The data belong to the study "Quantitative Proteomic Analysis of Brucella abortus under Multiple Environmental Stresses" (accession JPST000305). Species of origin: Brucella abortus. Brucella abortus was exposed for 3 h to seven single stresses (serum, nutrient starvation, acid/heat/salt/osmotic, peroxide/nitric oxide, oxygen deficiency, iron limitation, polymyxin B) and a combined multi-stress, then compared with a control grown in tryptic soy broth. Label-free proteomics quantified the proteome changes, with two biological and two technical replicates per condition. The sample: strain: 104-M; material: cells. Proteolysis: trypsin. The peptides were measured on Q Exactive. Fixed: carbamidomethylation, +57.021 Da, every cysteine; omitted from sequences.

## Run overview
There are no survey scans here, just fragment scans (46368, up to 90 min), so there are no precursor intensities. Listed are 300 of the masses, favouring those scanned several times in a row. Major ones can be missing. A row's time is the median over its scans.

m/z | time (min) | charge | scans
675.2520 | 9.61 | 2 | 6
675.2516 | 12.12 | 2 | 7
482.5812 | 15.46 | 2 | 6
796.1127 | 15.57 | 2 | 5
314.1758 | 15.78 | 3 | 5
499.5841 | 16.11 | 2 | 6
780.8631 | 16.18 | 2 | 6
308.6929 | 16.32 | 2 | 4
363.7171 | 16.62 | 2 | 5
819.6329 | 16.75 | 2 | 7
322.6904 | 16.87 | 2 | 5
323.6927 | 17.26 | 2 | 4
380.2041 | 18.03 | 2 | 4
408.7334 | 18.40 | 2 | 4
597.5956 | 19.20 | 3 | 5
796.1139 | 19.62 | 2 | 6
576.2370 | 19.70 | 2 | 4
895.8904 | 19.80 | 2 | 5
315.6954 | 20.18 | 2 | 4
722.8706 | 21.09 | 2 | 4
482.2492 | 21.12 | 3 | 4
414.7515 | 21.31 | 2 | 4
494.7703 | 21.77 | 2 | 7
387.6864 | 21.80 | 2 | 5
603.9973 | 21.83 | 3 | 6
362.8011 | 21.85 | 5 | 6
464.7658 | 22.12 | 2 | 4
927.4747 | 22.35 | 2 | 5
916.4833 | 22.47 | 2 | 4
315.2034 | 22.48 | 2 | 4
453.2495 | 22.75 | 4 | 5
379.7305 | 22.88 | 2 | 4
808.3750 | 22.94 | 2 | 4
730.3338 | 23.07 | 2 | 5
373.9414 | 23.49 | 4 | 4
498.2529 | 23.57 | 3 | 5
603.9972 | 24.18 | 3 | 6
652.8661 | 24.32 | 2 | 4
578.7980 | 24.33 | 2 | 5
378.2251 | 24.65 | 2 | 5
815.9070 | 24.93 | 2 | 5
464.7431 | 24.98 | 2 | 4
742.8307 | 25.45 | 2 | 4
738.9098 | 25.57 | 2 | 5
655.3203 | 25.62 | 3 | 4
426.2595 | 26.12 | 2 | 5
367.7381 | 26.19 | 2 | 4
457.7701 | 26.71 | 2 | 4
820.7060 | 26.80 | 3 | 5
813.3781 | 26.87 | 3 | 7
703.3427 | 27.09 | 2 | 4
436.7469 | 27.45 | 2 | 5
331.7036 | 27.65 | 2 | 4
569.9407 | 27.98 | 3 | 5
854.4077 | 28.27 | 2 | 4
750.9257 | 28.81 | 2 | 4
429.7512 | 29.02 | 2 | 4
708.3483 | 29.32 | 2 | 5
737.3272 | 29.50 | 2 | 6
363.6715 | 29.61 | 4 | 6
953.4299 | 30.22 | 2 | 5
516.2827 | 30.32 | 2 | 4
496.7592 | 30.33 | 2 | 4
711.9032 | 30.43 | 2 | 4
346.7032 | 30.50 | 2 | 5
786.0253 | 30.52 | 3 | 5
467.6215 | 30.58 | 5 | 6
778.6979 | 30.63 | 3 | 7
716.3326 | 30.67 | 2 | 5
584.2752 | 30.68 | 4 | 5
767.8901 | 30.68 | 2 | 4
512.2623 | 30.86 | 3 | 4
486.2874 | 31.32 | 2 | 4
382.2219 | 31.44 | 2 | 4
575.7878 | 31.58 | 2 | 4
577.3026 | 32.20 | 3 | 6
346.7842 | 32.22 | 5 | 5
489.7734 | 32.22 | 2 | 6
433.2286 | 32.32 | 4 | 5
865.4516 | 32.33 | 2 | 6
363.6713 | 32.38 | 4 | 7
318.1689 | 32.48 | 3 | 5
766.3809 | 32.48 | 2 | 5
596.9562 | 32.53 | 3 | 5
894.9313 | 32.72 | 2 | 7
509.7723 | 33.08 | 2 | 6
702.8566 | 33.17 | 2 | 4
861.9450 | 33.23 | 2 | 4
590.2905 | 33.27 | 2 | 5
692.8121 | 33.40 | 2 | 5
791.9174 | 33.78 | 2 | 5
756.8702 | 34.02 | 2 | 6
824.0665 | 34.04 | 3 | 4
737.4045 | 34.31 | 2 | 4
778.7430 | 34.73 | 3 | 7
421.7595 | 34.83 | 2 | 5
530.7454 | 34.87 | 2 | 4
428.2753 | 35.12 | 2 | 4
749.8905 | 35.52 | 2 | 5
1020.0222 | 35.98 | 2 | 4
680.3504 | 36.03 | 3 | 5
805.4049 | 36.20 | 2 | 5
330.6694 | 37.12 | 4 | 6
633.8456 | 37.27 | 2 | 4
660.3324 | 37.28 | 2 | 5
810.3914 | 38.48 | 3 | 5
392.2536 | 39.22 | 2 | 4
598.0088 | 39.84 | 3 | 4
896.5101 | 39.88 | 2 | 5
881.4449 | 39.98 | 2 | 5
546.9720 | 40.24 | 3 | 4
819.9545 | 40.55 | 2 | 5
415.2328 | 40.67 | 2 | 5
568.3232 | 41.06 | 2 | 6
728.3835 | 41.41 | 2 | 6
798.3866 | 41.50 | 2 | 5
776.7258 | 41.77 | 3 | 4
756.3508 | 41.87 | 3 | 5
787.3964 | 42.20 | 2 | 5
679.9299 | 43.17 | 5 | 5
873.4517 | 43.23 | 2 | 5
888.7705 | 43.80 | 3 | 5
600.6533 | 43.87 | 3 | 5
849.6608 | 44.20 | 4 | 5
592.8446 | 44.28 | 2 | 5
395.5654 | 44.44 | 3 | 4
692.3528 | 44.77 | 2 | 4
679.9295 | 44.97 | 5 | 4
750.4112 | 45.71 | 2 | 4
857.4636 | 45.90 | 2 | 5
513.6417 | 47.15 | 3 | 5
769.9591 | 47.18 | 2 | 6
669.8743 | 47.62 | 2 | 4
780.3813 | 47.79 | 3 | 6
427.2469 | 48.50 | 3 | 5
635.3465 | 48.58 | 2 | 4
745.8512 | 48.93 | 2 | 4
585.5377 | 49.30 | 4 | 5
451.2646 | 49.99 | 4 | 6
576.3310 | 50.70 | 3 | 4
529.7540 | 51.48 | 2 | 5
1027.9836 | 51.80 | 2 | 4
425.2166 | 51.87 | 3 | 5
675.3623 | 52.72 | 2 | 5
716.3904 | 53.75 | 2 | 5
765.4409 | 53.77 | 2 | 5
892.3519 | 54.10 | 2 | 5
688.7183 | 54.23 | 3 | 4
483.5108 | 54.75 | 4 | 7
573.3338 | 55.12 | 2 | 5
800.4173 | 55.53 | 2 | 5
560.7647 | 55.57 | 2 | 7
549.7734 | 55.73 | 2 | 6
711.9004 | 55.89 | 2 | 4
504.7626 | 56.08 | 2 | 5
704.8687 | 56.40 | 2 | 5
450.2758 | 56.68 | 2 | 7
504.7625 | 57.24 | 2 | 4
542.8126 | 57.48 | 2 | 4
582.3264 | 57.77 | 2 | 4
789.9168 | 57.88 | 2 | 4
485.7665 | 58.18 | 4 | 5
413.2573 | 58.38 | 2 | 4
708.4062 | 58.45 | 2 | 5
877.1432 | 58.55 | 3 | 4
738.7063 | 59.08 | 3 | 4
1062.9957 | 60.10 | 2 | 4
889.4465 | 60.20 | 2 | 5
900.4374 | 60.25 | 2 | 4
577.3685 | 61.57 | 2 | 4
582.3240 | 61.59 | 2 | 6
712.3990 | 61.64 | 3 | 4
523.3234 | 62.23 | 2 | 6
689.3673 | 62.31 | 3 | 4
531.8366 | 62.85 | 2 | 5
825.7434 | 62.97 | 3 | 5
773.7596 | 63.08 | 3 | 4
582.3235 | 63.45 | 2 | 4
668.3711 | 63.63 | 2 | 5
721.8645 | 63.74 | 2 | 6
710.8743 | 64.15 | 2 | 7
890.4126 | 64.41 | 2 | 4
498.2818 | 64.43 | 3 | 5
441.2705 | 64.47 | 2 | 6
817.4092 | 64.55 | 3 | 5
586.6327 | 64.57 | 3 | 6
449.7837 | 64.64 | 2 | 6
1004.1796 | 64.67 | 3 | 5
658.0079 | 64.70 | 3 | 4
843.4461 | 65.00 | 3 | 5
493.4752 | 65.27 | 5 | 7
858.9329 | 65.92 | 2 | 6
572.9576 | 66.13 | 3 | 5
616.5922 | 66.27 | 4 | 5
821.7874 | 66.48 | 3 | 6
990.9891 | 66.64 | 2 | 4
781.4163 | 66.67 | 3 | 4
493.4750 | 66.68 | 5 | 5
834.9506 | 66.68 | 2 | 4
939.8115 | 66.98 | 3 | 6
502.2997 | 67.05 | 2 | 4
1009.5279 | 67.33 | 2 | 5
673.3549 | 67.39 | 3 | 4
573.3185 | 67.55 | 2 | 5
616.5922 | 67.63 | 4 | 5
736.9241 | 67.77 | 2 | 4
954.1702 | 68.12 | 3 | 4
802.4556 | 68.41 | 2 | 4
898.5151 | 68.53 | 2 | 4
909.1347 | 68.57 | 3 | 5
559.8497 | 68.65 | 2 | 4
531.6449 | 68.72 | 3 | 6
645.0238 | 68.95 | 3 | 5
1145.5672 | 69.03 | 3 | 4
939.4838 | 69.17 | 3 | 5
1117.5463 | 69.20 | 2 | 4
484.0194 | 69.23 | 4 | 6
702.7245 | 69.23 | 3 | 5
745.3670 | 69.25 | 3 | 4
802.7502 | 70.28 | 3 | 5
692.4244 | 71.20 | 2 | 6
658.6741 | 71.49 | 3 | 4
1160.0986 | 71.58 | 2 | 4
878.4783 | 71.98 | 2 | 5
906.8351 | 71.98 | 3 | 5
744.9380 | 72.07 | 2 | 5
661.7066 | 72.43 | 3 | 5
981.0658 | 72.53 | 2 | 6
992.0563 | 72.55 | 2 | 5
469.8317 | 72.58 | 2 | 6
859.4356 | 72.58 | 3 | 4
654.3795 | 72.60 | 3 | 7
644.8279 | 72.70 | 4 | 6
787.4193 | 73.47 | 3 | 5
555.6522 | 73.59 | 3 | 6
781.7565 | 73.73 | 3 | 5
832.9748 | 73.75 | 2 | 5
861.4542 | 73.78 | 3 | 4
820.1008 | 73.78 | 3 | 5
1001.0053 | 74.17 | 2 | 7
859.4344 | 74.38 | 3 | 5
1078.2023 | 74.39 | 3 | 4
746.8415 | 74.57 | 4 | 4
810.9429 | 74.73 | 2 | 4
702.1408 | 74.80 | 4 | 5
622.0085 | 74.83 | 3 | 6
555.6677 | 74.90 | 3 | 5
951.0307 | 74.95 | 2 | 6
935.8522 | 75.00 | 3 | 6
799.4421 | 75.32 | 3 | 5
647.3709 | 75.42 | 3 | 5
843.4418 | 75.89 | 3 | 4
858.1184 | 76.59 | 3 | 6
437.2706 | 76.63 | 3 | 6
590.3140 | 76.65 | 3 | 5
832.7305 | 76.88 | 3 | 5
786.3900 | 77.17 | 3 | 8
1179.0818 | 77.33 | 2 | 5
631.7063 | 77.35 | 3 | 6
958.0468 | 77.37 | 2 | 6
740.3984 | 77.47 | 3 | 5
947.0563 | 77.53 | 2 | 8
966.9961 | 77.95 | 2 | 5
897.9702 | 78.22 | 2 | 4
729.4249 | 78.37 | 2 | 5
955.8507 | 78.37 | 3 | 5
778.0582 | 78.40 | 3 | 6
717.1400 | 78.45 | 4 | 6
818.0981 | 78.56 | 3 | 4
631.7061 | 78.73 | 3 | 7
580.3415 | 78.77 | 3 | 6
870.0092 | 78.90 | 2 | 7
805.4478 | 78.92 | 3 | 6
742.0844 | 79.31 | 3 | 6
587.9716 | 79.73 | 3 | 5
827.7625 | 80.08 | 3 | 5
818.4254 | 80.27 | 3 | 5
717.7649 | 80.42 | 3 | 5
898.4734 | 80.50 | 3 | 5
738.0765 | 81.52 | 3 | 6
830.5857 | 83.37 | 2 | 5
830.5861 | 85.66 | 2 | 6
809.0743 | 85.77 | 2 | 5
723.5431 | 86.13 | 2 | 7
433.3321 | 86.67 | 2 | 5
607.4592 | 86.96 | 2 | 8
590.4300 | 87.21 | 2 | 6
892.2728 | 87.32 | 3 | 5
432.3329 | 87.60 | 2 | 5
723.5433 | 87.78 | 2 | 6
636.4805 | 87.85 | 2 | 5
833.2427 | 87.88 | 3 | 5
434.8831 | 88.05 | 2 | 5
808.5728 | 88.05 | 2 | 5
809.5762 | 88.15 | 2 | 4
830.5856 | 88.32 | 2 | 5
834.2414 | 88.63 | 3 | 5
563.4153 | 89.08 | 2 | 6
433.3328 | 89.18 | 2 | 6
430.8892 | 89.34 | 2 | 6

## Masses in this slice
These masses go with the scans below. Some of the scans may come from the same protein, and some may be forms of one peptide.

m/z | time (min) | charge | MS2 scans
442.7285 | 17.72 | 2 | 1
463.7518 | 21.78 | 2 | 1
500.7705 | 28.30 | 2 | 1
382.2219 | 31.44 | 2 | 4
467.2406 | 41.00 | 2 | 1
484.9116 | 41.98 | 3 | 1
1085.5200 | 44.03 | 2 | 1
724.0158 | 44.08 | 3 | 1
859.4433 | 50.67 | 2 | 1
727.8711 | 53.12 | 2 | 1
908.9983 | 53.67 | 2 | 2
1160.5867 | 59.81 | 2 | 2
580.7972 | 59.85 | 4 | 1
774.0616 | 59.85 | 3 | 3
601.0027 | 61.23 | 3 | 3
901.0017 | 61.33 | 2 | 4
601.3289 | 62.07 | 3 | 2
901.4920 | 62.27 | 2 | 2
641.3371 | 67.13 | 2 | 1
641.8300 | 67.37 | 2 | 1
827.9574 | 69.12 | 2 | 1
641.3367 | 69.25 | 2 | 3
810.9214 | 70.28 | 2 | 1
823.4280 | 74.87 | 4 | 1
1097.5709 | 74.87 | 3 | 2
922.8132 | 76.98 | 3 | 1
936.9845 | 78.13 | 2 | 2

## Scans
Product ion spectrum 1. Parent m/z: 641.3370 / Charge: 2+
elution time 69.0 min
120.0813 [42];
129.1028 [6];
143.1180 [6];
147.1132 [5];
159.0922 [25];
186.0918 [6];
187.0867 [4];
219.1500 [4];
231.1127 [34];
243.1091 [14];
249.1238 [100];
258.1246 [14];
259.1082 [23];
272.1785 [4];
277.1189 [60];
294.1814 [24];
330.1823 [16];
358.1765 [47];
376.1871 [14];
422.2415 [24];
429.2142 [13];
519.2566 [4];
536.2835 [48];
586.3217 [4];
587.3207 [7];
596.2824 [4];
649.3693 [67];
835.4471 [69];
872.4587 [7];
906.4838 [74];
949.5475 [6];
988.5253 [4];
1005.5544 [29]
Likeliest peptide: EFVAWLNGAFK (confidence 99%)
Assigned peaks: 120.0813 = imm. F | 129.1028 = y1-H2O+ | 147.1132 = y1+ | 159.0922 = imm. W | 243.1091 = NGA internal | 249.1238 = a2+ | 258.1246 = AW internal | 259.1082 = b2-H2O+ | 277.1189 = b2+ | 294.1814 = y2+ | 358.1765 = b3-H2O+ | 376.1871 = b3+ | 422.2415 = y4+ | 429.2142 = b4-H2O+ | 519.2566 = y5-NH3+ | 536.2835 = y5+ | 649.3693 = y6+ | 835.4471 = y7+ | 906.4838 = y8+ | 988.5253 = y9-NH3+ | 1005.5544 = y9+

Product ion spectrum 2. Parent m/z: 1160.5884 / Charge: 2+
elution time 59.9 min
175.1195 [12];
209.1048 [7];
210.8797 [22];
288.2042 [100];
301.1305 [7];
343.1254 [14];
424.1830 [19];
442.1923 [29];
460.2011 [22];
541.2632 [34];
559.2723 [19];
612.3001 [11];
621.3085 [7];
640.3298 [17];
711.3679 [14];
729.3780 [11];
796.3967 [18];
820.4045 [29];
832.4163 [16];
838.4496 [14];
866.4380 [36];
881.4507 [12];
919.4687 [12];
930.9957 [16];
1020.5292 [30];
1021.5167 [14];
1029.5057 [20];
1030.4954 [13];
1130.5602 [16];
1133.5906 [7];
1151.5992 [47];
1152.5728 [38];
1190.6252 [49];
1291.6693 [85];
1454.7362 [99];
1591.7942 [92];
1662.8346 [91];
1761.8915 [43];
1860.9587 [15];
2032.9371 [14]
Likeliest peptide: ESGSVVVAHYTGLTVAQMSDLR (confidence 99%)
Assigned peaks: 175.1195 = y1+ | 209.1048 = AH internal | 288.2042 = y2+ | 301.1305 = HY internal | 343.1254 = b4-H2O+ | 442.1923 = b5-H2O+ | 460.2011 = b5+ | 541.2632 = b6-H2O+ | 559.2723 = b6+ | 621.3085 = y5+ | 640.3298 = b7-H2O+ | 711.3679 = b8-H2O+ | 729.3780 = b8+ | 796.3967 = y14++ | 820.4045 = y7+ | 838.4496 = a9+ | 866.4380 = b9+ | 881.4507 = y16++ | 919.4687 = y8+ | 930.9957 = y17++ | 1020.5292 = y9+ | 1029.5057 = b10+ | 1130.5602 = b11+ | 1133.5906 = y10+ | 1151.5992 = prec-H2O++ | 1190.6252 = y11+ | 1291.6693 = y12+ | 1454.7362 = y13+ | 1591.7942 = y14+ | 1662.8346 = y15+ | 1761.8915 = y16+ | 1860.9587 = y17+ | 2032.9371 = b20+

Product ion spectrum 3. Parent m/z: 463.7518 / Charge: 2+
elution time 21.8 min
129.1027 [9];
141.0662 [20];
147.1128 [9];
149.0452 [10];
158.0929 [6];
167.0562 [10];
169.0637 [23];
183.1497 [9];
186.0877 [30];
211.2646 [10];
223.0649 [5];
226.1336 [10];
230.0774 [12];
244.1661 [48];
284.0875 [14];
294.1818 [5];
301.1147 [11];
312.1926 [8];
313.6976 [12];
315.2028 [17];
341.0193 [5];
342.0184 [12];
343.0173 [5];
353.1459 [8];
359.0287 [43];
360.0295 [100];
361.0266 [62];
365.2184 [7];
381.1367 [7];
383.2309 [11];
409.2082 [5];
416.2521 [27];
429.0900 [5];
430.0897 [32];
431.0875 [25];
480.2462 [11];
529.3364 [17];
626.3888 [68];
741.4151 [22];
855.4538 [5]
Likeliest peptide: ANDPITAPK (confidence 99%)
Assigned peaks: 129.1027 = y1-H2O+ | 147.1128 = y1+ | 158.0929 = a2+ | 169.0637 = b2-NH3+ | 186.0877 = b2+ | 230.0774 = ND internal | 244.1661 = y2+ | 284.0875 = b3-NH3+ | 294.1818 = PIT-H2O internal | 301.1147 = b3+ | 312.1926 = PIT internal | 313.6976 = y6++ | 315.2028 = y3+ | 381.1367 = b4-NH3+ | 383.2309 = PITA internal | 416.2521 = y4+ | 529.3364 = y5+ | 626.3888 = y6+ | 741.4151 = y7+ | 855.4538 = y8+

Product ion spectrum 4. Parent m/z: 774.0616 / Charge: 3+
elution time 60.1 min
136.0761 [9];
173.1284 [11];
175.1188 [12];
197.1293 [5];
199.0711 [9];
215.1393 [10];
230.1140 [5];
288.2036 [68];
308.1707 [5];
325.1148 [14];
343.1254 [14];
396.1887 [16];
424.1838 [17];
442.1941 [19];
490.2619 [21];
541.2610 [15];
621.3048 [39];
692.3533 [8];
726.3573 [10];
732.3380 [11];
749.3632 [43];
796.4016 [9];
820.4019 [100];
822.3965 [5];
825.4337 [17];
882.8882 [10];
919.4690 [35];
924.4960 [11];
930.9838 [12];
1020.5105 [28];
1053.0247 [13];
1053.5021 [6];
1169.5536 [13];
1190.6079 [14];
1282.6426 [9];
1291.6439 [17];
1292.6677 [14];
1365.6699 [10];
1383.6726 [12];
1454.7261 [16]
Same neutral mass as scan 2, at another charge and at about the same time. The peaks in common include scan 2's y7+, y8+, y9+, y11+, y12+, y13+, y14++ and y17++.
Likeliest peptide: ESGSVVVAHYTGLTVAQMSDLR (confidence 99%)
Assigned peaks: 136.0761 = imm. Y | 175.1188 = y1+ | 197.1293 = LT-H2O internal | 199.0711 = b2-H2O+ | 215.1393 = LT internal | 288.2036 = y2+ | 308.1707 = VAH internal | 343.1254 = b4-H2O+ | 442.1941 = b5-H2O+ | 490.2619 = y4+ | 541.2610 = b6-H2O+ | 621.3048 = y5+ | 692.3533 = b14-H2O++ | 732.3380 = y6-NH3+ | 749.3632 = y6+ | 796.4016 = y14++ | 820.4019 = y7+ | 919.4690 = y8+ | 930.9838 = y17++ | 1020.5105 = y9+ | 1169.5536 = b12-H2O+ | 1190.6079 = y11+ | 1282.6426 = b13-H2O+ | 1291.6439 = y12+ | 1383.6726 = b14-H2O+ | 1454.7261 = y13+

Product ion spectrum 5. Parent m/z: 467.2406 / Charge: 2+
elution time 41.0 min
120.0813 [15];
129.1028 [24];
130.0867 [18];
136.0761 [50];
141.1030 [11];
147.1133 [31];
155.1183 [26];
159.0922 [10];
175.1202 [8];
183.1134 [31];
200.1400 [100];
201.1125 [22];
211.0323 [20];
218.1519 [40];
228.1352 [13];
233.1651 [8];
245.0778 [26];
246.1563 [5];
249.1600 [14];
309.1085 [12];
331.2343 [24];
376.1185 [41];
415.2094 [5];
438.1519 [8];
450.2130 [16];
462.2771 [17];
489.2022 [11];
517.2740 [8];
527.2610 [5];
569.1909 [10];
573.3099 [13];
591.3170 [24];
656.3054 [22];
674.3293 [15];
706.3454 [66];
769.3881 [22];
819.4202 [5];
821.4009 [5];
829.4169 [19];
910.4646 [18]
Likeliest peptide: NLDEMLAK (confidence 99%)
Assigned peaks: 129.1028 = y1-H2O+ | 130.0867 = y1-NH3+ | 147.1133 = y1+ | 200.1400 = a2+ | 218.1519 = y2+ | 228.1352 = b2+ | 245.0778 = DE internal | 331.2343 = y3+ | 376.1185 = DEM internal | 462.2771 = y4+ | 489.2022 = LDEM internal | 573.3099 = y5-H2O+ | 591.3170 = y5+ | 706.3454 = y6+ | 819.4202 = y7+

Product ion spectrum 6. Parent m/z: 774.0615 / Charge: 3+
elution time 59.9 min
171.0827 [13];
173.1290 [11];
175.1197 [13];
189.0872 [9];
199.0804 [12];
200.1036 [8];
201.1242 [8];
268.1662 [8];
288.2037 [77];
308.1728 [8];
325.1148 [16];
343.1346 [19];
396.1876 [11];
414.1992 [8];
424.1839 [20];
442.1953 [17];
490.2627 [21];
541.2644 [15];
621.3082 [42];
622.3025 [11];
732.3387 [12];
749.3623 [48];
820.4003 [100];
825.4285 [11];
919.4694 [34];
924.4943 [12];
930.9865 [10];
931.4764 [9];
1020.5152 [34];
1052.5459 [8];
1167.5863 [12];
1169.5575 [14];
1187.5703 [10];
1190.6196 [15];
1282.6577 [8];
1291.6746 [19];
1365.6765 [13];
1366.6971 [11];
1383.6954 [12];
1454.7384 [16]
The same precursor as scan 4 and at about the same time. Recurring here: scan 4's y5+, y6+, y7+, y8+, y9+, y11+, y13+ and y17++.
Likeliest peptide: ESGSVVVAHYTGLTVAQMSDLR (confidence 99%)
Assigned peaks: 173.1290 = TV-CO internal | 175.1197 = y1+ | 189.0872 = a2+ | 200.1036 = AQ internal | 201.1242 = TV internal | 288.2037 = y2+ | 308.1728 = VAH internal | 442.1953 = b5-H2O+ | 490.2627 = y4+ | 541.2644 = b6-H2O+ | 621.3082 = y5+ | 732.3387 = y6-NH3+ | 749.3623 = y6+ | 820.4003 = y7+ | 919.4694 = y8+ | 930.9865 = y17++ | 1020.5152 = y9+ | 1052.5459 = y20++ | 1169.5575 = b12-H2O+ | 1187.5703 = b12+ | 1190.6196 = y11+ | 1291.6746 = y12+ | 1383.6954 = b14-H2O+ | 1454.7384 = y13+

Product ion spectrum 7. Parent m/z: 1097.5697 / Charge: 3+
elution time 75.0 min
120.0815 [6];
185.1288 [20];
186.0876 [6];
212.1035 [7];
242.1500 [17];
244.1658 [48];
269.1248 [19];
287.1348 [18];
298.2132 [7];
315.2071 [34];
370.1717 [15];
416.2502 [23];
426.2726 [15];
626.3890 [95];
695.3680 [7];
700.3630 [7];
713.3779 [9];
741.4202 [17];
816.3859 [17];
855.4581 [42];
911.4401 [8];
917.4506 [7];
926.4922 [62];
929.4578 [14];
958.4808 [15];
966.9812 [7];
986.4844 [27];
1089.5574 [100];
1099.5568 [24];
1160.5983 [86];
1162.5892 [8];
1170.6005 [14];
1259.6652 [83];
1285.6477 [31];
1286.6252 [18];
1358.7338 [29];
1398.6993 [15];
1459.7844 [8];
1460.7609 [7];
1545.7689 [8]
Against scan 3, this peptide measures about 2364.20 Da heavier. Shared peaks include scan 3's y2+, y3+, y4+, y6+, y7+ and y8+.
Likeliest peptide: IALQGTESEGIADLFTGQTVVAYANDPITAPK (confidence 99%)
Assigned peaks: 120.0815 = imm. F | 185.1288 = b2+ | 186.0876 = QG internal | 242.1500 = LQ internal | 244.1658 = y2+ | 269.1248 = QGT-H2O internal | 287.1348 = QGT internal | 298.2132 = b3+ | 315.2071 = y3+ | 416.2502 = y4+ | 426.2726 = b4+ | 626.3890 = y6+ | 695.3680 = b7-H2O+ | 713.3779 = b7+ | 741.4202 = y7+ | 855.4581 = y8+ | 911.4401 = b9-H2O+ | 926.4922 = y9+ | 929.4578 = b9+ | 958.4808 = a10+ | 986.4844 = b10+ | 1089.5574 = y10+ | 1099.5568 = b11+ | 1160.5983 = y11+ | 1170.6005 = b12+ | 1259.6652 = y12+ | 1358.7338 = y13+ | 1398.6993 = b14+ | 1459.7844 = y14+ | 1545.7689 = b15+

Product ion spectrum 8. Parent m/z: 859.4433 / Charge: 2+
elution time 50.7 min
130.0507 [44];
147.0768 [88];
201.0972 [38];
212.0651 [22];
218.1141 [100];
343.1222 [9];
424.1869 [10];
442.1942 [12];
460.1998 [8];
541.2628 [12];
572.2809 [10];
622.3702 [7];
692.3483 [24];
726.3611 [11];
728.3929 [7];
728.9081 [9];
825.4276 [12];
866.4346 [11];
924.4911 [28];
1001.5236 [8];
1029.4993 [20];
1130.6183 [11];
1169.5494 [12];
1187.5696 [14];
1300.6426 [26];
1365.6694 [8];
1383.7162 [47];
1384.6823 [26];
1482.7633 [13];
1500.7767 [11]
Compared with scan 2, the neutral mass is about 602.29 Da lighter. The peaks in common include scan 2's b5+, b9+ and b10+. Moved by the same mass: that scan's y7+ to 218.1141 (y2+ here).
Likeliest peptide: ESGSVVVAHYTGLTVAQ (confidence 90%)
Assigned peaks: 130.0507 = y1-NH3+ | 147.0768 = y1+ | 218.1141 = y2+ | 343.1222 = b4-H2O+ | 442.1942 = b5-H2O+ | 460.1998 = b5+ | 541.2628 = b6-H2O+ | 692.3483 = b14-H2O++ | 866.4346 = b9+ | 1029.4993 = b10+ | 1169.5494 = b12-H2O+ | 1187.5696 = b12+ | 1300.6426 = b13+ | 1482.7633 = b15-H2O+ | 1500.7767 = b15+

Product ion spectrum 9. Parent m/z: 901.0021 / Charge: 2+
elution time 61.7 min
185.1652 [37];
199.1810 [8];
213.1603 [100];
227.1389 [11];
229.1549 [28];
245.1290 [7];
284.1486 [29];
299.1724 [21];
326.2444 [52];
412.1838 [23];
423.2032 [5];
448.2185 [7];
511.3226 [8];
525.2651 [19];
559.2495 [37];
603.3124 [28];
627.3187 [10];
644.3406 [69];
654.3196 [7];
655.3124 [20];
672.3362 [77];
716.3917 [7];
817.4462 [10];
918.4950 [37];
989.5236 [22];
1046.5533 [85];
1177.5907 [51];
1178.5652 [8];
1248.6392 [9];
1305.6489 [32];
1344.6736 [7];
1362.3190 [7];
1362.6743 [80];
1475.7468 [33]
Likeliest peptide: LVILGGAMGATTLNADGVK (confidence 99%)
Assigned peaks: 185.1652 = a2+ | 213.1603 = b2+ | 229.1549 = y2-NH3+ | 299.1724 = LNA internal | 326.2444 = b3+ | 603.3124 = y6+ | 716.3917 = y7+ | 817.4462 = y8+ | 918.4950 = y9+ | 989.5236 = y10+ | 1046.5533 = y11+ | 1177.5907 = y12+ | 1248.6392 = y13+ | 1305.6489 = y14+ | 1344.6736 = y15-H2O+ | 1362.6743 = y15+ | 1475.7468 = y16+

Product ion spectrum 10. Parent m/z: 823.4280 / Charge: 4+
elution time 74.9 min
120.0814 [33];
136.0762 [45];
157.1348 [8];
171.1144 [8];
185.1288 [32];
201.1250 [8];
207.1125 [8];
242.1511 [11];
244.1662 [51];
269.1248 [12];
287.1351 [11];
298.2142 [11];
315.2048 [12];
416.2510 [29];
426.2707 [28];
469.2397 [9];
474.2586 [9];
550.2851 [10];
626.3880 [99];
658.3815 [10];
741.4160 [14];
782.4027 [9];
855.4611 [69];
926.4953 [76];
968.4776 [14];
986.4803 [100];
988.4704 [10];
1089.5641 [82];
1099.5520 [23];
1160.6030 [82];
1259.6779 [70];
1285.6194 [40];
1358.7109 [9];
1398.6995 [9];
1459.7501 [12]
The same neutral mass as scan 7, in a different charge state and at about the same time. The peaks in common include that scan's y6+, y7+, y8+, y9+, y10+, y11+, y12+ and y13+.
Likeliest peptide: IALQGTESEGIADLFTGQTVVAYANDPITAPK (confidence 99%)
Assigned peaks: 120.0814 = imm. F | 136.0762 = imm. Y | 157.1348 = a2+ | 171.1144 = GI internal | 185.1288 = b2+ | 201.1250 = TV internal | 242.1511 = LQ internal | 244.1662 = y2+ | 269.1248 = QGT-H2O internal | 287.1351 = QGT internal | 298.2142 = b3+ | 315.2048 = y3+ | 416.2510 = y4+ | 426.2707 = b4+ | 626.3880 = y6+ | 741.4160 = y7+ | 782.4027 = b8-H2O+ | 855.4611 = y8+ | 926.4953 = y9+ | 968.4776 = b10-H2O+ | 986.4803 = b10+ | 1089.5641 = y10+ | 1099.5520 = b11+ | 1160.6030 = y11+ | 1259.6779 = y12+ | 1285.6194 = b13+ | 1358.7109 = y13+ | 1398.6995 = b14+ | 1459.7501 = y14+

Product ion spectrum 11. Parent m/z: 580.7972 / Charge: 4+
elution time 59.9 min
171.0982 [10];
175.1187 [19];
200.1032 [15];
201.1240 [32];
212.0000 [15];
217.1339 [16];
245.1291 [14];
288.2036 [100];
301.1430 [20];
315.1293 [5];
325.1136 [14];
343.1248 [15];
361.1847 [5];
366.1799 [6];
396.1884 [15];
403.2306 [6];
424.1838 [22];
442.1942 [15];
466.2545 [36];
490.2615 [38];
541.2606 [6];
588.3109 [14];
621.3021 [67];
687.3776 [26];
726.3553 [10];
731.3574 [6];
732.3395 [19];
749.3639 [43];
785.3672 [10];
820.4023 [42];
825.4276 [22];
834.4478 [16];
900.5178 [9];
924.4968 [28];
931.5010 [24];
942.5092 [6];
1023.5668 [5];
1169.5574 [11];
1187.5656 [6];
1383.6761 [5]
Same neutral mass as scan 2, at another charge and at about the same time. The peaks in common include that scan's y1+, y2+, y5+ and y7+.
Likeliest peptide: ESGSVVVAHYTGLTVAQMSDLR (confidence 90%)
Assigned peaks: 175.1187 = y1+ | 200.1032 = AQ internal | 201.1240 = TV internal | 288.2036 = y2+ | 343.1248 = b4-H2O+ | 366.1799 = y6-H2O++ | 403.2306 = y3+ | 442.1942 = b5-H2O+ | 490.2615 = y4+ | 541.2606 = b6-H2O+ | 621.3021 = y5+ | 731.3574 = y6-H2O+ | 732.3395 = y6-NH3+ | 749.3639 = y6+ | 820.4023 = y7+ | 1169.5574 = b12-H2O+ | 1187.5656 = b12+ | 1383.6761 = b14-H2O+
Probably mixed in: DIPFVNIGER, 2+, precursor 580.31. Ions: 361.1847 = y3+ | 588.3109 = y5+ | 687.3776 = y6+ | 834.4478 = y7+ | 931.5010 = y8+

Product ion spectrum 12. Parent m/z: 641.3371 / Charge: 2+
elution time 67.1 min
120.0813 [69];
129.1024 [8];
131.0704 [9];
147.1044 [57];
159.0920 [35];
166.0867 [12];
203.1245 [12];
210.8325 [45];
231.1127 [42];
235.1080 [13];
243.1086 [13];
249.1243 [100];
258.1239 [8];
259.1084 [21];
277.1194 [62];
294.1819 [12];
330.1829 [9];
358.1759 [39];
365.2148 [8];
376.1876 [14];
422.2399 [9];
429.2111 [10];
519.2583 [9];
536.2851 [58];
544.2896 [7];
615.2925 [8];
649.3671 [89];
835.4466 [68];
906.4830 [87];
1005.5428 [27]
The same precursor as scan 1, but 2 min earlier. Shared peaks include that scan's b3+, y2+, y4+, y5+, y6+, y7+, y8+ and y9+.
Likeliest peptide: EFVAWLNGAFK (confidence 99%)
Assigned peaks: 120.0813 = imm. F | 129.1024 = y1-H2O+ | 159.0920 = imm. W | 243.1086 = NGA internal | 249.1243 = a2+ | 258.1239 = AW internal | 259.1084 = b2-H2O+ | 277.1194 = b2+ | 294.1819 = y2+ | 358.1759 = b3-H2O+ | 365.2148 = y3+ | 376.1876 = b3+ | 422.2399 = y4+ | 429.2111 = b4-H2O+ | 519.2583 = y5-NH3+ | 536.2851 = y5+ | 615.2925 = b5-H2O+ | 649.3671 = y6+ | 835.4466 = y7+ | 906.4830 = y8+ | 1005.5428 = y9+

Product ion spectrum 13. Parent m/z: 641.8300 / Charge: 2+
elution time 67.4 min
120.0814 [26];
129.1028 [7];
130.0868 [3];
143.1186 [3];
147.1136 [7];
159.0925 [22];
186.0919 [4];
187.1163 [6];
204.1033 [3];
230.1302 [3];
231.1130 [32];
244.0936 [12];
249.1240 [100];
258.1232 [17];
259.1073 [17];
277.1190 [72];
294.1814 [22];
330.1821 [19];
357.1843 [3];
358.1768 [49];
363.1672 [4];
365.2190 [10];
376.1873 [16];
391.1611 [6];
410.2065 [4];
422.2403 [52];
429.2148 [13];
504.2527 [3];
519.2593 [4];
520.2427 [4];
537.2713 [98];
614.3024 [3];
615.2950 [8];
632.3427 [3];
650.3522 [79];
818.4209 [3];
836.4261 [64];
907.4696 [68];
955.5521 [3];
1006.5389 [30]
Relative to scan 12, this peptide measures about 0.99 Da heavier. The peaks in common include that scan's b2+, b3+, y2+, y3+ and y4+. Shifted by that mass: that scan's y5+ to 537.2713, y6+ to 650.3522, y7+ to 836.4261, y8+ to 907.4696, y9+ to 1006.5389.
Likeliest peptide: EFVAWLN(+0.98)GAFK (confidence 99%)
Assigned peaks: 120.0814 = imm. F | 129.1028 = y1-H2O+ | 130.0868 = y1-NH3+ | 147.1136 = y1+ | 159.0925 = imm. W | 230.1302 = AW-CO internal | 244.0936 = N(+0.98)GA internal | 249.1240 = a2+ | 258.1232 = AW internal | 259.1073 = b2-H2O+ | 277.1190 = b2+ | 294.1814 = y2+ | 358.1768 = b3-H2O+ | 365.2190 = y3+ | 376.1873 = b3+ | 391.1611 = N(+0.98)GAF internal | 410.2065 = y7-NH3++ | 422.2403 = y4+ | 429.2148 = b4-H2O+ | 520.2427 = y5-NH3+ | 537.2713 = y5+ | 615.2950 = b5-H2O+ | 650.3522 = y6+ | 836.4261 = y7+ | 907.4696 = y8+ | 1006.5389 = y9+

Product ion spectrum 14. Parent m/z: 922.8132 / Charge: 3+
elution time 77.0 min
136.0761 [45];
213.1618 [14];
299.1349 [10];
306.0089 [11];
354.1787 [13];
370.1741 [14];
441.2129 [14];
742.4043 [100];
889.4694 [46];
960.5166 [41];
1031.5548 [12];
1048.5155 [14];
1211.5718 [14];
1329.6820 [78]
Likeliest peptide: IVGFGDSLMAGYLLPSNAAFPQQLEK (confidence 90%)
Assigned peaks: 136.0761 = imm. Y | 213.1618 = b2+ | 299.1349 = PSN internal | 354.1787 = PQQ internal | 370.1741 = PSNA internal | 441.2129 = PSNAA internal | 742.4043 = y6+ | 889.4694 = y7+ | 960.5166 = y8+ | 1031.5548 = y9+ | 1048.5155 = b11+ | 1211.5718 = b12+ | 1329.6820 = y12+

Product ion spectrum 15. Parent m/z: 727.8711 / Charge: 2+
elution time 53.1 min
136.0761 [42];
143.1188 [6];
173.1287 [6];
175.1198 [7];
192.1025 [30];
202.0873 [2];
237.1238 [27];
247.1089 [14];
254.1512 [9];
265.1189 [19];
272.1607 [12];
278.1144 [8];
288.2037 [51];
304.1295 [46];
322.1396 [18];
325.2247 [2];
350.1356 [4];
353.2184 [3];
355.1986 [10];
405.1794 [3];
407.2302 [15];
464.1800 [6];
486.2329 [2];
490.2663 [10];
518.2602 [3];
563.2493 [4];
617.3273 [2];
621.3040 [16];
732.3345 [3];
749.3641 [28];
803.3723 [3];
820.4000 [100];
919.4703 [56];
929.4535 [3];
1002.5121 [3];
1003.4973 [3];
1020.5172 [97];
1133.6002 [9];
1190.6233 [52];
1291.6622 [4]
Against scan 11, the neutral mass is about 865.43 Da lighter. Recurring here: scan 11's y1+, y2+, y4+, y5+, y6+ and y7+. Moved by the same mass: scan 11's b12+ to 322.1396 (b3+ here).
Likeliest peptide: YTGLTVAQMSDLR (confidence 99%)
Assigned peaks: 136.0761 = imm. Y | 175.1198 = y1+ | 237.1238 = a2+ | 247.1089 = b2-H2O+ | 254.1512 = TGL-H2O internal | 265.1189 = b2+ | 272.1607 = TGL internal | 288.2037 = y2+ | 304.1295 = b3-H2O+ | 322.1396 = b3+ | 490.2663 = y4+ | 518.2602 = b5-H2O+ | 617.3273 = b6-H2O+ | 621.3040 = y5+ | 732.3345 = y6-NH3+ | 749.3641 = y6+ | 803.3723 = y7-NH3+ | 820.4000 = y7+ | 919.4703 = y8+ | 1002.5121 = y9-H2O+ | 1003.4973 = y9-NH3+ | 1020.5172 = y9+ | 1133.6002 = y10+ | 1190.6233 = y11+ | 1291.6622 = y12+

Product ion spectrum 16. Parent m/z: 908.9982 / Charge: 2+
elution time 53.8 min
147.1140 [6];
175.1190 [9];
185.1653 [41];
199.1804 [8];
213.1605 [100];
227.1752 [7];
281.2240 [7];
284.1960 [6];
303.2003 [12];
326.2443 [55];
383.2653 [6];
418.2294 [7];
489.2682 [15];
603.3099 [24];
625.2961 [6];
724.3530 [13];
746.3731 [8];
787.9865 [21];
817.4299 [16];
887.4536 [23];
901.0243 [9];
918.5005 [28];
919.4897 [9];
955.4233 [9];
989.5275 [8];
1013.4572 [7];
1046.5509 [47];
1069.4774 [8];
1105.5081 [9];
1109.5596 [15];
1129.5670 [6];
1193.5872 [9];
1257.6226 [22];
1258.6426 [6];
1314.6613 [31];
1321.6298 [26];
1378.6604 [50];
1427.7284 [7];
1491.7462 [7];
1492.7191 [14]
Against scan 9, this peptide measures about 15.99 Da heavier. Recurring here: scan 9's b2+, b3+, y6+, y8+, y9+, y10+ and y11+. Shifted by that mass: that scan's y12+ to 1193.5872, y14+ to 1321.6298, y15+ to 1378.6604, y16+ to 1491.7462.
Likeliest peptide: LVILGGAM(+15.99)GATTLNADGVK (confidence 99%)
Assigned peaks: 147.1140 = y1+ | 185.1653 = a2+ | 199.1804 = IL-CO internal | 213.1605 = b2+ | 227.1752 = IL internal | 284.1960 = ILG internal | 303.2003 = y3+ | 326.2443 = b3+ | 383.2653 = VILG internal | 418.2294 = y4+ | 489.2682 = y5+ | 603.3099 = y6+ | 746.3731 = y16++ | 817.4299 = y8+ | 918.5005 = y9+ | 989.5275 = y10+ | 1046.5509 = y11+ | 1193.5872 = y12+ | 1314.6613 = y15-CH4SO+ | 1321.6298 = y14+ | 1378.6604 = y15+ | 1491.7462 = y16+

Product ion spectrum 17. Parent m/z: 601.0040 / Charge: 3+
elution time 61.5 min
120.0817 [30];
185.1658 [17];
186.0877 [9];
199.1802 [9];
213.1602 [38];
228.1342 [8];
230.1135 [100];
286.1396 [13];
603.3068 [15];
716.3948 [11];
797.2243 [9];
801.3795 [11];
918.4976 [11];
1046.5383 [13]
Same neutral mass as scan 9, in a different charge state and at about the same time. Recurring here: scan 9's b2+, y6+, y7+, y9+ and y11+.
Likeliest peptide: LVILGGAMGATTLNADGVK (confidence 90%)
Assigned peaks: 185.1658 = a2+ | 186.0877 = GGA internal | 213.1602 = b2+ | 228.1342 = LGG internal | 230.1135 = GAT internal | 603.3068 = y6+ | 716.3948 = y7+ | 918.4976 = y9+ | 1046.5383 = y11+

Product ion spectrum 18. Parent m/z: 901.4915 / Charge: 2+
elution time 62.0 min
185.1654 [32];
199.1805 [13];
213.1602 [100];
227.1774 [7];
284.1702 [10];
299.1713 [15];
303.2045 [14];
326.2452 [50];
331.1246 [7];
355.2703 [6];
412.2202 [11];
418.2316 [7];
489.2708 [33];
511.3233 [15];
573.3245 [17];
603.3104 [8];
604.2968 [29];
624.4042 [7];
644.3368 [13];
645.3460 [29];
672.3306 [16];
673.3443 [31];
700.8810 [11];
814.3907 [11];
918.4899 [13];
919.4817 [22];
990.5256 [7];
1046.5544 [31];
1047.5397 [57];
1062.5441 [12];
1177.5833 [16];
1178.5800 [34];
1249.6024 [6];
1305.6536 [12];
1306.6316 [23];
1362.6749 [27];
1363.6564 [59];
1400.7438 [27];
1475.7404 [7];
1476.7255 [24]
Compared with scan 17, this peptide measures about 0.98 Da heavier. Shared peaks include that scan's b2+. Shifted by that mass: scan 17's y6+ to 604.2968, y9+ to 919.4817, y11+ to 1047.5397.
Likeliest peptide: LVILGGAMGATTLN(+0.98)ADGVK (confidence 95%)
Assigned peaks: 185.1654 = a2+ | 199.1805 = IL-CO internal | 213.1602 = b2+ | 227.1774 = IL internal | 299.1713 = LGGA internal | 303.2045 = y3+ | 326.2452 = b3+ | 418.2316 = y4+ | 489.2708 = y5+ | 604.2968 = y6+ | 624.4042 = b7+ | 919.4817 = y9+ | 990.5256 = y10+ | 1047.5397 = y11+ | 1178.5800 = y12+ | 1249.6024 = y13+ | 1306.6316 = y14+ | 1363.6564 = y15+ | 1476.7255 = y16+

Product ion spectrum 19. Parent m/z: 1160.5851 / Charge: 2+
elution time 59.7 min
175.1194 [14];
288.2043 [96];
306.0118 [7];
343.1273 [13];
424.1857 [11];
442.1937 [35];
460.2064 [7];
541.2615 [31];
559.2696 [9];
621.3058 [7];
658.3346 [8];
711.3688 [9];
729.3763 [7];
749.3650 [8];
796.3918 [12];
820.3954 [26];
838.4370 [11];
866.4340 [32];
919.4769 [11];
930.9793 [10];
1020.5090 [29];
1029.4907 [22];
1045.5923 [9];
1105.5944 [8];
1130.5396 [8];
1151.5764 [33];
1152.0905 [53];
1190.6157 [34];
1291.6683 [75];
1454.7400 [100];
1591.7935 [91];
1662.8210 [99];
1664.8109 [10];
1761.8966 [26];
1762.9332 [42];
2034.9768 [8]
Same neutral mass as scan 11, in a different charge state and at about the same time. The peaks in common include scan 11's y1+, y2+, y5+, y6+ and y7+.
Likeliest peptide: ESGSVVVAHYTGLTVAQMSDLR (confidence 99%)
Assigned peaks: 175.1194 = y1+ | 288.2043 = y2+ | 343.1273 = b4-H2O+ | 442.1937 = b5-H2O+ | 460.2064 = b5+ | 541.2615 = b6-H2O+ | 559.2696 = b6+ | 621.3058 = y5+ | 658.3346 = b7+ | 711.3688 = b8-H2O+ | 729.3763 = b8+ | 749.3650 = y6+ | 796.3918 = y14++ | 820.3954 = y7+ | 838.4370 = a9+ | 866.4340 = b9+ | 919.4769 = y8+ | 930.9793 = y17++ | 1020.5090 = y9+ | 1029.4907 = b10+ | 1130.5396 = b11+ | 1151.5764 = prec-H2O++ | 1152.0905 = prec-NH3++ | 1190.6157 = y11+ | 1291.6683 = y12+ | 1454.7400 = y13+ | 1591.7935 = y14+ | 1662.8210 = y15+ | 1761.8966 = y16+

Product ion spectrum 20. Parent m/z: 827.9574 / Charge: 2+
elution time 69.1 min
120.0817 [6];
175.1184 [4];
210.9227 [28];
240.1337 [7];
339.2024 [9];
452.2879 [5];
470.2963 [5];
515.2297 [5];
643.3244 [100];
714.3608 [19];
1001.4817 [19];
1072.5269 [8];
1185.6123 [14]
Likeliest peptide: GISVILAGMVAPPNMGK (confidence 90%)
Assigned peaks: 240.1337 = b3-H2O+ | 339.2024 = b4-H2O+ | 452.2879 = b5-H2O+ | 470.2963 = b5+ | 643.3244 = y6+ | 714.3608 = y7+ | 1001.4817 = y10+ | 1072.5269 = y11+ | 1185.6123 = y12+

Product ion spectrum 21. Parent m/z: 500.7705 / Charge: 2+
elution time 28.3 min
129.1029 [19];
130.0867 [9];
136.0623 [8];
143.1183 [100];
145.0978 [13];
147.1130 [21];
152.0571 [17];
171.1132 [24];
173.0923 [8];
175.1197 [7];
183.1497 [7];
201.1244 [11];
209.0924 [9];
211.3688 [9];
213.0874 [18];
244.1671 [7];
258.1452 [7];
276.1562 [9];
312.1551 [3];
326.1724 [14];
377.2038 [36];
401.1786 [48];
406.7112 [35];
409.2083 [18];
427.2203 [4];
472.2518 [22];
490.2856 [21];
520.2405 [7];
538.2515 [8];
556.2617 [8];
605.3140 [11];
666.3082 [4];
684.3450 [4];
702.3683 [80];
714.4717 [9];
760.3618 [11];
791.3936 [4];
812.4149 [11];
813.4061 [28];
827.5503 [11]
Likeliest peptide: GIQPDITEK (confidence 99%)
Assigned peaks: 129.1029 = y1-H2O+ | 130.0867 = y1-NH3+ | 143.1183 = a2+ | 147.1130 = y1+ | 171.1132 = b2+ | 213.0874 = PD internal | 258.1452 = y2-H2O+ | 276.1562 = y2+ | 326.1724 = PDI internal | 377.2038 = y3+ | 406.7112 = y7-H2O++ | 427.2203 = PDIT internal | 490.2856 = y4+ | 556.2617 = PDITE internal | 605.3140 = y5+ | 702.3683 = y6+ | 812.4149 = y7-H2O+ | 813.4061 = y7-NH3+

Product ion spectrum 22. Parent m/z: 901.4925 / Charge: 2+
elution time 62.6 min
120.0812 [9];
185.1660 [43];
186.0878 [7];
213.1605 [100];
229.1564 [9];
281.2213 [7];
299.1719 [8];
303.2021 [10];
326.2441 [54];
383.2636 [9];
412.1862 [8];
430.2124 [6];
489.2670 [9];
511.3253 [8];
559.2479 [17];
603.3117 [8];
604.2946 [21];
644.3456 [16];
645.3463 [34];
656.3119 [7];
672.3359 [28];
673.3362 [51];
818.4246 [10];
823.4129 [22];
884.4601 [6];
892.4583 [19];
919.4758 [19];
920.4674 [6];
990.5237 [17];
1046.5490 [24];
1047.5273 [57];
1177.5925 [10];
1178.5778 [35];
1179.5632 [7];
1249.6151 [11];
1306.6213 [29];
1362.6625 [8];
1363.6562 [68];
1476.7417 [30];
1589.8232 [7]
Same precursor as scan 18. Shared peaks include that scan's y9+, y10+, y11+, y12+, y13+, y14+, y15+ and y16+.
Likeliest peptide: LVILGGAMGATTLN(+0.98)ADGVK (confidence 98%)
Assigned peaks: 185.1660 = a2+ | 186.0878 = GGA internal | 213.1605 = b2+ | 229.1564 = y2-NH3+ | 299.1719 = LGGA internal | 303.2021 = y3+ | 326.2441 = b3+ | 383.2636 = VILG internal | 489.2670 = y5+ | 604.2946 = y6+ | 818.4246 = y8+ | 919.4758 = y9+ | 990.5237 = y10+ | 1047.5273 = y11+ | 1178.5778 = y12+ | 1249.6151 = y13+ | 1306.6213 = y14+ | 1363.6562 = y15+ | 1476.7417 = y16+ | 1589.8232 = y17+

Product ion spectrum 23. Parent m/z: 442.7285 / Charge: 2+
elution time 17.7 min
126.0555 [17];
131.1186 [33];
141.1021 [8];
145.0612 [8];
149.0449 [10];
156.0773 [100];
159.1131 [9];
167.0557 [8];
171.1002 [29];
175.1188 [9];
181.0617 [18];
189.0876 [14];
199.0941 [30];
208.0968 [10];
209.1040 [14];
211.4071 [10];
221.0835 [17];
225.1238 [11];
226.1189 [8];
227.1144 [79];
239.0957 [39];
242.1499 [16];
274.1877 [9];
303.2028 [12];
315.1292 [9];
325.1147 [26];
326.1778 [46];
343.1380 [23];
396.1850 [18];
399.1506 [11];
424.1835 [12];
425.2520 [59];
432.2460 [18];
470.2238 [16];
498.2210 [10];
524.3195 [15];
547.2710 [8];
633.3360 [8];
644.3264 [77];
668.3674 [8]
Compared with scan 19, this peptide measures about 1435.71 Da lighter. Moved by the same mass: scan 19's y14+ to 156.0773 (y1+ here), y15+ to 227.1144 (y2+ here), y16+ to 326.1778 (y3+ here).
Likeliest peptide: ESGSVVVAH (confidence 99%)
Assigned peaks: 156.0773 = y1+ | 189.0876 = a2+ | 209.1040 = y2-H2O+ | 227.1144 = y2+ | 326.1778 = y3+ | 425.2520 = y4+ | 524.3195 = y5+ | 668.3674 = y7+

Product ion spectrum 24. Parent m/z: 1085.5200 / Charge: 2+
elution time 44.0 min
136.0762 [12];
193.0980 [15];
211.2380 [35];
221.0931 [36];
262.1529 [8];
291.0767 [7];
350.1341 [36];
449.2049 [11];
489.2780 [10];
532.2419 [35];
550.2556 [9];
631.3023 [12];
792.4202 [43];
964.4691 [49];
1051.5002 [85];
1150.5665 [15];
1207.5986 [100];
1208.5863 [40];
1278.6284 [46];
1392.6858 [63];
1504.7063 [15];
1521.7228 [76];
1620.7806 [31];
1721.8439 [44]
Likeliest peptide: GYEVTVENAGVSGDTTTGGLSR (confidence 99%)
Assigned peaks: 136.0762 = imm. Y | 193.0980 = a2+ | 221.0931 = b2+ | 262.1529 = y2+ | 350.1341 = b3+ | 449.2049 = b4+ | 489.2780 = y5+ | 532.2419 = b5-H2O+ | 550.2556 = b5+ | 631.3023 = b6-H2O+ | 792.4202 = y8+ | 964.4691 = y10+ | 1051.5002 = y11+ | 1150.5665 = y12+ | 1207.5986 = y13+ | 1278.6284 = y14+ | 1392.6858 = y15+ | 1504.7063 = y16-NH3+ | 1521.7228 = y16+ | 1620.7806 = y17+ | 1721.8439 = y18+

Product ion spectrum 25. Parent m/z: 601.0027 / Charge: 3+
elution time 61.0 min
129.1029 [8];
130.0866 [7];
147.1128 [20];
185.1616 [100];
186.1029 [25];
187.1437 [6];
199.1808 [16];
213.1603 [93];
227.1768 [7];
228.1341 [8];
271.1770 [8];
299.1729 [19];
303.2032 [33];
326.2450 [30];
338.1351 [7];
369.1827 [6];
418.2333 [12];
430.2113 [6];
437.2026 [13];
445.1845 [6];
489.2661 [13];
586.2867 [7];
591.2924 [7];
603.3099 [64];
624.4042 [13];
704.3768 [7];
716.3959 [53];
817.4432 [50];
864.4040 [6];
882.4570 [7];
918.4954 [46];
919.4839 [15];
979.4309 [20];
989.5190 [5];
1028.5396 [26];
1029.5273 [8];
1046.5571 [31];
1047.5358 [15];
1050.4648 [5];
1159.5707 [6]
The same neutral mass as scan 9, at another charge. Recurring here: that scan's b2+, b3+, y6+, y7+, y8+, y9+, y10+ and y11+.
Likeliest peptide: LVILGGAMGATTLNADGVK (confidence 99%)
Assigned peaks: 129.1029 = y1-H2O+ | 130.0866 = y1-NH3+ | 147.1128 = y1+ | 185.1616 = a2+ | 199.1808 = IL-CO internal | 213.1603 = b2+ | 227.1768 = IL internal | 228.1341 = LN internal | 299.1729 = LNA internal | 303.2032 = y3+ | 326.2450 = b3+ | 418.2333 = y4+ | 489.2661 = y5+ | 586.2867 = y6-NH3+ | 603.3099 = y6+ | 624.4042 = b7+ | 716.3959 = y7+ | 817.4432 = y8+ | 918.4954 = y9+ | 989.5190 = y10+ | 1028.5396 = y11-H2O+ | 1029.5273 = y11-NH3+ | 1046.5571 = y11+ | 1159.5707 = y12-H2O+

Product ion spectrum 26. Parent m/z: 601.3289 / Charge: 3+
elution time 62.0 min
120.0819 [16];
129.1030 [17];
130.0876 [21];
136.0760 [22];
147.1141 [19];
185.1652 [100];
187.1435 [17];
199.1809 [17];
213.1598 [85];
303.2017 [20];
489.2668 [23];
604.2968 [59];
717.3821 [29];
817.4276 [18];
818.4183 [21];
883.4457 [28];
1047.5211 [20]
The same neutral mass as scan 18, at another charge and at about the same time. Recurring here: scan 18's b2+, y3+, y5+, y6+ and y11+.
Likeliest peptide: LVILGGAMGATTLN(+0.98)ADGVK (confidence 90%)
Assigned peaks: 129.1030 = y1-H2O+ | 130.0876 = y1-NH3+ | 147.1141 = y1+ | 185.1652 = a2+ | 213.1598 = b2+ | 303.2017 = y3+ | 489.2668 = y5+ | 604.2968 = y6+ | 717.3821 = y7+ | 818.4183 = y8+ | 1047.5211 = y11+

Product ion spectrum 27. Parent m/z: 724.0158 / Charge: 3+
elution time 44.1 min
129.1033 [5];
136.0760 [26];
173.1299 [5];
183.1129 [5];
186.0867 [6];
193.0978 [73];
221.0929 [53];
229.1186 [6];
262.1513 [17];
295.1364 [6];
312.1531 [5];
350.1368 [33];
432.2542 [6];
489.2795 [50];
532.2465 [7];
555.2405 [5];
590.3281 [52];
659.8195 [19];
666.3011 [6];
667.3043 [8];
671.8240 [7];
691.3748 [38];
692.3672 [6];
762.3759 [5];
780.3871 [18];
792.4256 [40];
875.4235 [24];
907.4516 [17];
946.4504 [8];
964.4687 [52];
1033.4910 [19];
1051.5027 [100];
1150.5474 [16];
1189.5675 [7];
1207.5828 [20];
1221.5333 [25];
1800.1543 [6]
The same neutral mass as scan 24, at another charge and at about the same time. Shared peaks include scan 24's b2+, b3+, y2+, y5+, y8+, y10+, y11+ and y13+.
Likeliest peptide: GYEVTVENAGVSGDTTTGGLSR (confidence 99%)
Assigned peaks: 136.0760 = imm. Y | 186.0867 = NA internal | 193.0978 = a2+ | 221.0929 = b2+ | 229.1186 = EV internal | 262.1513 = y2+ | 350.1368 = b3+ | 432.2542 = y4+ | 489.2795 = y5+ | 532.2465 = b5-H2O+ | 590.3281 = y6+ | 691.3748 = y7+ | 792.4256 = y8+ | 907.4516 = y9+ | 946.4504 = y10-H2O+ | 964.4687 = y10+ | 1033.4910 = y11-H2O+ | 1051.5027 = y11+ | 1189.5675 = y13-H2O+ | 1207.5828 = y13+

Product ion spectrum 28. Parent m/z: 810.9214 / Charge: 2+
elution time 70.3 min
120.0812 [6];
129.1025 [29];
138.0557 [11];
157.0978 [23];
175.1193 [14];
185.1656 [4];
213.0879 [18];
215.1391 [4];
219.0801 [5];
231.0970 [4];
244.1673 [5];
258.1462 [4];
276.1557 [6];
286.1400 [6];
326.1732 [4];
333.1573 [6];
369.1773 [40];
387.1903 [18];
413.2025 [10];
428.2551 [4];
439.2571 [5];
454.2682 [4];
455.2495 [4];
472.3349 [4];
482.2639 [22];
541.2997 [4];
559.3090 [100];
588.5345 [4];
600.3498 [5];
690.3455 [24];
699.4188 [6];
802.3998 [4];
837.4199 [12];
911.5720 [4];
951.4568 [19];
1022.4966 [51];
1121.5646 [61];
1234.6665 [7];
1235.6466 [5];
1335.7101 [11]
Likeliest peptide: GVETIVANFMPSVEK (confidence 99%)
Assigned peaks: 120.0812 = imm. F | 129.1025 = a2+ | 157.0978 = b2+ | 213.0879 = ET-H2O internal | 215.1391 = TI internal | 231.0970 = ET internal | 258.1462 = a3+ | 276.1557 = y2+ | 286.1400 = b3+ | 333.1573 = ANF internal | 369.1773 = b4-H2O+ | 387.1903 = b4+ | 413.2025 = PSVE internal | 482.2639 = b5-H2O+ | 541.2997 = y5-H2O+ | 559.3090 = y5+ | 690.3455 = y6+ | 802.3998 = prec-NH3++ | 837.4199 = y7+ | 951.4568 = y8+ | 1022.4966 = y9+ | 1121.5646 = y10+ | 1234.6665 = y11+ | 1335.7101 = y12+

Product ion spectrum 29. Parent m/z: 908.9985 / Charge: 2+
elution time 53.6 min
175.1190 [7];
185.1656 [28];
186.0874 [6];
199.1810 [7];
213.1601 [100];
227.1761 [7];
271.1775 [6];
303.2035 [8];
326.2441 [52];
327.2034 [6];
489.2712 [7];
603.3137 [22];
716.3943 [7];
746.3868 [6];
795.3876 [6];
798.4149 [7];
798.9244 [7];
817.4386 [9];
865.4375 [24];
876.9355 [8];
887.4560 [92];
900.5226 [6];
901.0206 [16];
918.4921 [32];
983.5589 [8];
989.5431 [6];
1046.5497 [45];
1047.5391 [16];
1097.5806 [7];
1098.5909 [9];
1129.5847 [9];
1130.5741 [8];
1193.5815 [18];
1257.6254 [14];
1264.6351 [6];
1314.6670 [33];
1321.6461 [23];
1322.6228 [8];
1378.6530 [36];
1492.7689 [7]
Same precursor as scan 16 and at about the same time. Recurring here: scan 16's y8+, y9+, y10+, y11+, y12+, y14+, y15+ and y16++.
Likeliest peptide: LVILGGAM(+15.99)GATTLNADGVK (confidence 99%)
Assigned peaks: 185.1656 = a2+ | 186.0874 = NA internal | 199.1810 = IL-CO internal | 213.1601 = b2+ | 227.1761 = IL internal | 303.2035 = y3+ | 326.2441 = b3+ | 489.2712 = y5+ | 603.3137 = y6+ | 716.3943 = y7+ | 746.3868 = y16++ | 817.4386 = y8+ | 918.4921 = y9+ | 989.5431 = y10+ | 1046.5497 = y11+ | 1129.5847 = y12-CH4SO+ | 1193.5815 = y12+ | 1264.6351 = y13+ | 1314.6670 = y15-CH4SO+ | 1321.6461 = y14+ | 1378.6530 = y15+

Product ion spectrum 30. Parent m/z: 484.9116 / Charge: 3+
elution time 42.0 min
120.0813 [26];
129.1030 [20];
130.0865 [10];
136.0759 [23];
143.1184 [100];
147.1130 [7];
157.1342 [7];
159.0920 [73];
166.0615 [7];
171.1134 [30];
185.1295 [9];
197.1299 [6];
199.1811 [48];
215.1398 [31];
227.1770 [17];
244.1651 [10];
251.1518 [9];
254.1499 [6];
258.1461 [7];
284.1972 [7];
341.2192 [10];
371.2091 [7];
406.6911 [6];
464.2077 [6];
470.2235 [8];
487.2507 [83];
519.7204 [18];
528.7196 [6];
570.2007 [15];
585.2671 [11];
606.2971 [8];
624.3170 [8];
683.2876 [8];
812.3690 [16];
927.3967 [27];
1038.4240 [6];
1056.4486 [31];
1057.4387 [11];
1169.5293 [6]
Likeliest peptide: GLLLEDGMHPNEK (confidence 99%)
Assigned peaks: 129.1030 = y1-H2O+ | 130.0865 = y1-NH3+ | 143.1184 = a2+ | 147.1130 = y1+ | 171.1134 = b2+ | 199.1811 = LL-CO internal | 227.1770 = LL internal | 258.1461 = y2-H2O+ | 284.1972 = b3+ | 406.6911 = y7++ | 464.2077 = y8++ | 470.2235 = y4-NH3+ | 487.2507 = y4+ | 519.7204 = y9-H2O++ | 528.7196 = y9++ | 585.2671 = y10++ | 606.2971 = y5-H2O+ | 624.3170 = y5+ | 812.3690 = y7+ | 927.3967 = y8+ | 1038.4240 = y9-H2O+ | 1056.4486 = y9+ | 1169.5293 = y10+

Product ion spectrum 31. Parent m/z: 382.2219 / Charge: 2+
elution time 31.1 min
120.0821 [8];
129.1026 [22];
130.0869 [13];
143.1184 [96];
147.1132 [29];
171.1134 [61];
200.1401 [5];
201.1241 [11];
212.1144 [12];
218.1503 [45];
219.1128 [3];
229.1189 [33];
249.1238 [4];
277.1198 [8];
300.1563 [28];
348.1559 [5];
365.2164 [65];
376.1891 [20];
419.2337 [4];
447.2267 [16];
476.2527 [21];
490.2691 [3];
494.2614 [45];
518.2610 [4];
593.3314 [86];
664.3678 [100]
Likeliest peptide: VAVEFAK (confidence 99%)
Assigned peaks: 120.0821 = imm. F | 129.1026 = y1-H2O+ | 130.0869 = y1-NH3+ | 143.1184 = a2+ | 147.1132 = y1+ | 171.1134 = b2+ | 200.1401 = y2-H2O+ | 201.1241 = y2-NH3+ | 218.1503 = y2+ | 219.1128 = FA internal | 229.1189 = VE internal | 249.1238 = EF-CO internal | 277.1198 = EF internal | 300.1563 = AVE internal | 348.1559 = EFA internal | 365.2164 = y3+ | 376.1891 = VEF internal | 447.2267 = AVEF internal | 476.2527 = y4-H2O+ | 494.2614 = y4+ | 593.3314 = y5+ | 664.3678 = y6+

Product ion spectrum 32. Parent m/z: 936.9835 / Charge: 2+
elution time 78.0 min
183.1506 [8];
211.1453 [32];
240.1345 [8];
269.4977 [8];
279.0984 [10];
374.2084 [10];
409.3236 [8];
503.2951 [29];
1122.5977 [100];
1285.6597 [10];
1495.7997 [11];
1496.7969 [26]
Likeliest peptide: YDVPLYPFFLDGVATR (confidence 90%)
Assigned peaks: 183.1506 = PL-CO internal | 211.1453 = PL internal | 279.0984 = b2+ | 374.2084 = PLY internal | 503.2951 = y5+ | 1122.5977 = y10+ | 1285.6597 = y11+ | 1495.7997 = y13+

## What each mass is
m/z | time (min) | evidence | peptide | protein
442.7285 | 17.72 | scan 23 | ESGSVVVAH | rplJ
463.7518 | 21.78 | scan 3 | ANDPITAPK | rplJ
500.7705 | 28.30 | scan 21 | GIQPDITEK | Lipase/acylhydrolase domain protein (Q57FT4)
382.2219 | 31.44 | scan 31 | VAVEFAK | rplJ
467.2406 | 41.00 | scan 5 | NLDEMLAK | Lipase/acylhydrolase domain protein (Q57FT4)
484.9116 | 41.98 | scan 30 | GLLLEDGMHPNEK | Lipase/acylhydrolase domain protein (Q57FT4)
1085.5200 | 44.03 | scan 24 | GYEVTVENAGVSGDTTTGGLSR | Lipase/acylhydrolase domain protein (Q57FT4)
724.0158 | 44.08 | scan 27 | GYEVTVENAGVSGDTTTGGLSR | Lipase/acylhydrolase domain protein (Q57FT4)
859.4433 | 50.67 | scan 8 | ESGSVVVAHYTGLTVAQ | rplJ
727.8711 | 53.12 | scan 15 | YTGLTVAQMSDLR | rplJ
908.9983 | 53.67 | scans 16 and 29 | LVILGGAM(+15.99)GATTLNADGVK | rplJ
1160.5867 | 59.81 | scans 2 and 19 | ESGSVVVAHYTGLTVAQMSDLR | rplJ
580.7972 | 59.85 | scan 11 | ESGSVVVAHYTGLTVAQMSDLR | rplJ
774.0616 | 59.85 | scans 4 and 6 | ESGSVVVAHYTGLTVAQMSDLR | rplJ
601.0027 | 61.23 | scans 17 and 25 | LVILGGAMGATTLNADGVK | rplJ
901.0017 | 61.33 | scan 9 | LVILGGAMGATTLNADGVK | rplJ
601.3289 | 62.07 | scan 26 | LVILGGAMGATTLN(+0.98)ADGVK | rplJ
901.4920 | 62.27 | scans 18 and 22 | LVILGGAMGATTLN(+0.98)ADGVK | rplJ
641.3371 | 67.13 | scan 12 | EFVAWLNGAFK | rplJ
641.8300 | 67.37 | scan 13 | EFVAWLN(+0.98)GAFK | rplJ
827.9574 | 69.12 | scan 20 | GISVILAGMVAPPNMGK | Lipase/acylhydrolase domain protein (Q57FT4)
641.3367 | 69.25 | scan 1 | EFVAWLNGAFK | rplJ
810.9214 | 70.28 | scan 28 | GVETIVANFMPSVEK | Lipase/acylhydrolase domain protein (Q57FT4)
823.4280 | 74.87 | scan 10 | IALQGTESEGIADLFTGQTVVAYANDPITAPK | rplJ
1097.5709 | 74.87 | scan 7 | IALQGTESEGIADLFTGQTVVAYANDPITAPK | rplJ
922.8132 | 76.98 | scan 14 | IVGFGDSLMAGYLLPSNAAFPQQLEK | Lipase/acylhydrolase domain protein (Q57FT4)
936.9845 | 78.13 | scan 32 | YDVPLYPFFLDGVATR | Lipase/acylhydrolase domain protein (Q57FT4)

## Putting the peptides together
- Scans 1, 2, 3, 4, 6, 7, 8, 9, 10, 11, 12, 13, 15, 16, 17, 18, 19, 22, 23, 25, 26, 29 and 31: 9 peptides of Large ribosomal subunit protein uL10 (rplJ, Q2YM13). These scans cover residues 8-40, 60-98 and 103-121 of its 172 residues.
- Scans 5, 14, 20, 21, 24, 27, 28, 30 and 32: 8 peptides of Lipase/acylhydrolase domain protein (BruAb1_0083, Q57FT4). These scans cover residues 54-79, 85-106, 130-146, 151-167, 184-199 and 201-228 of its 241 residues.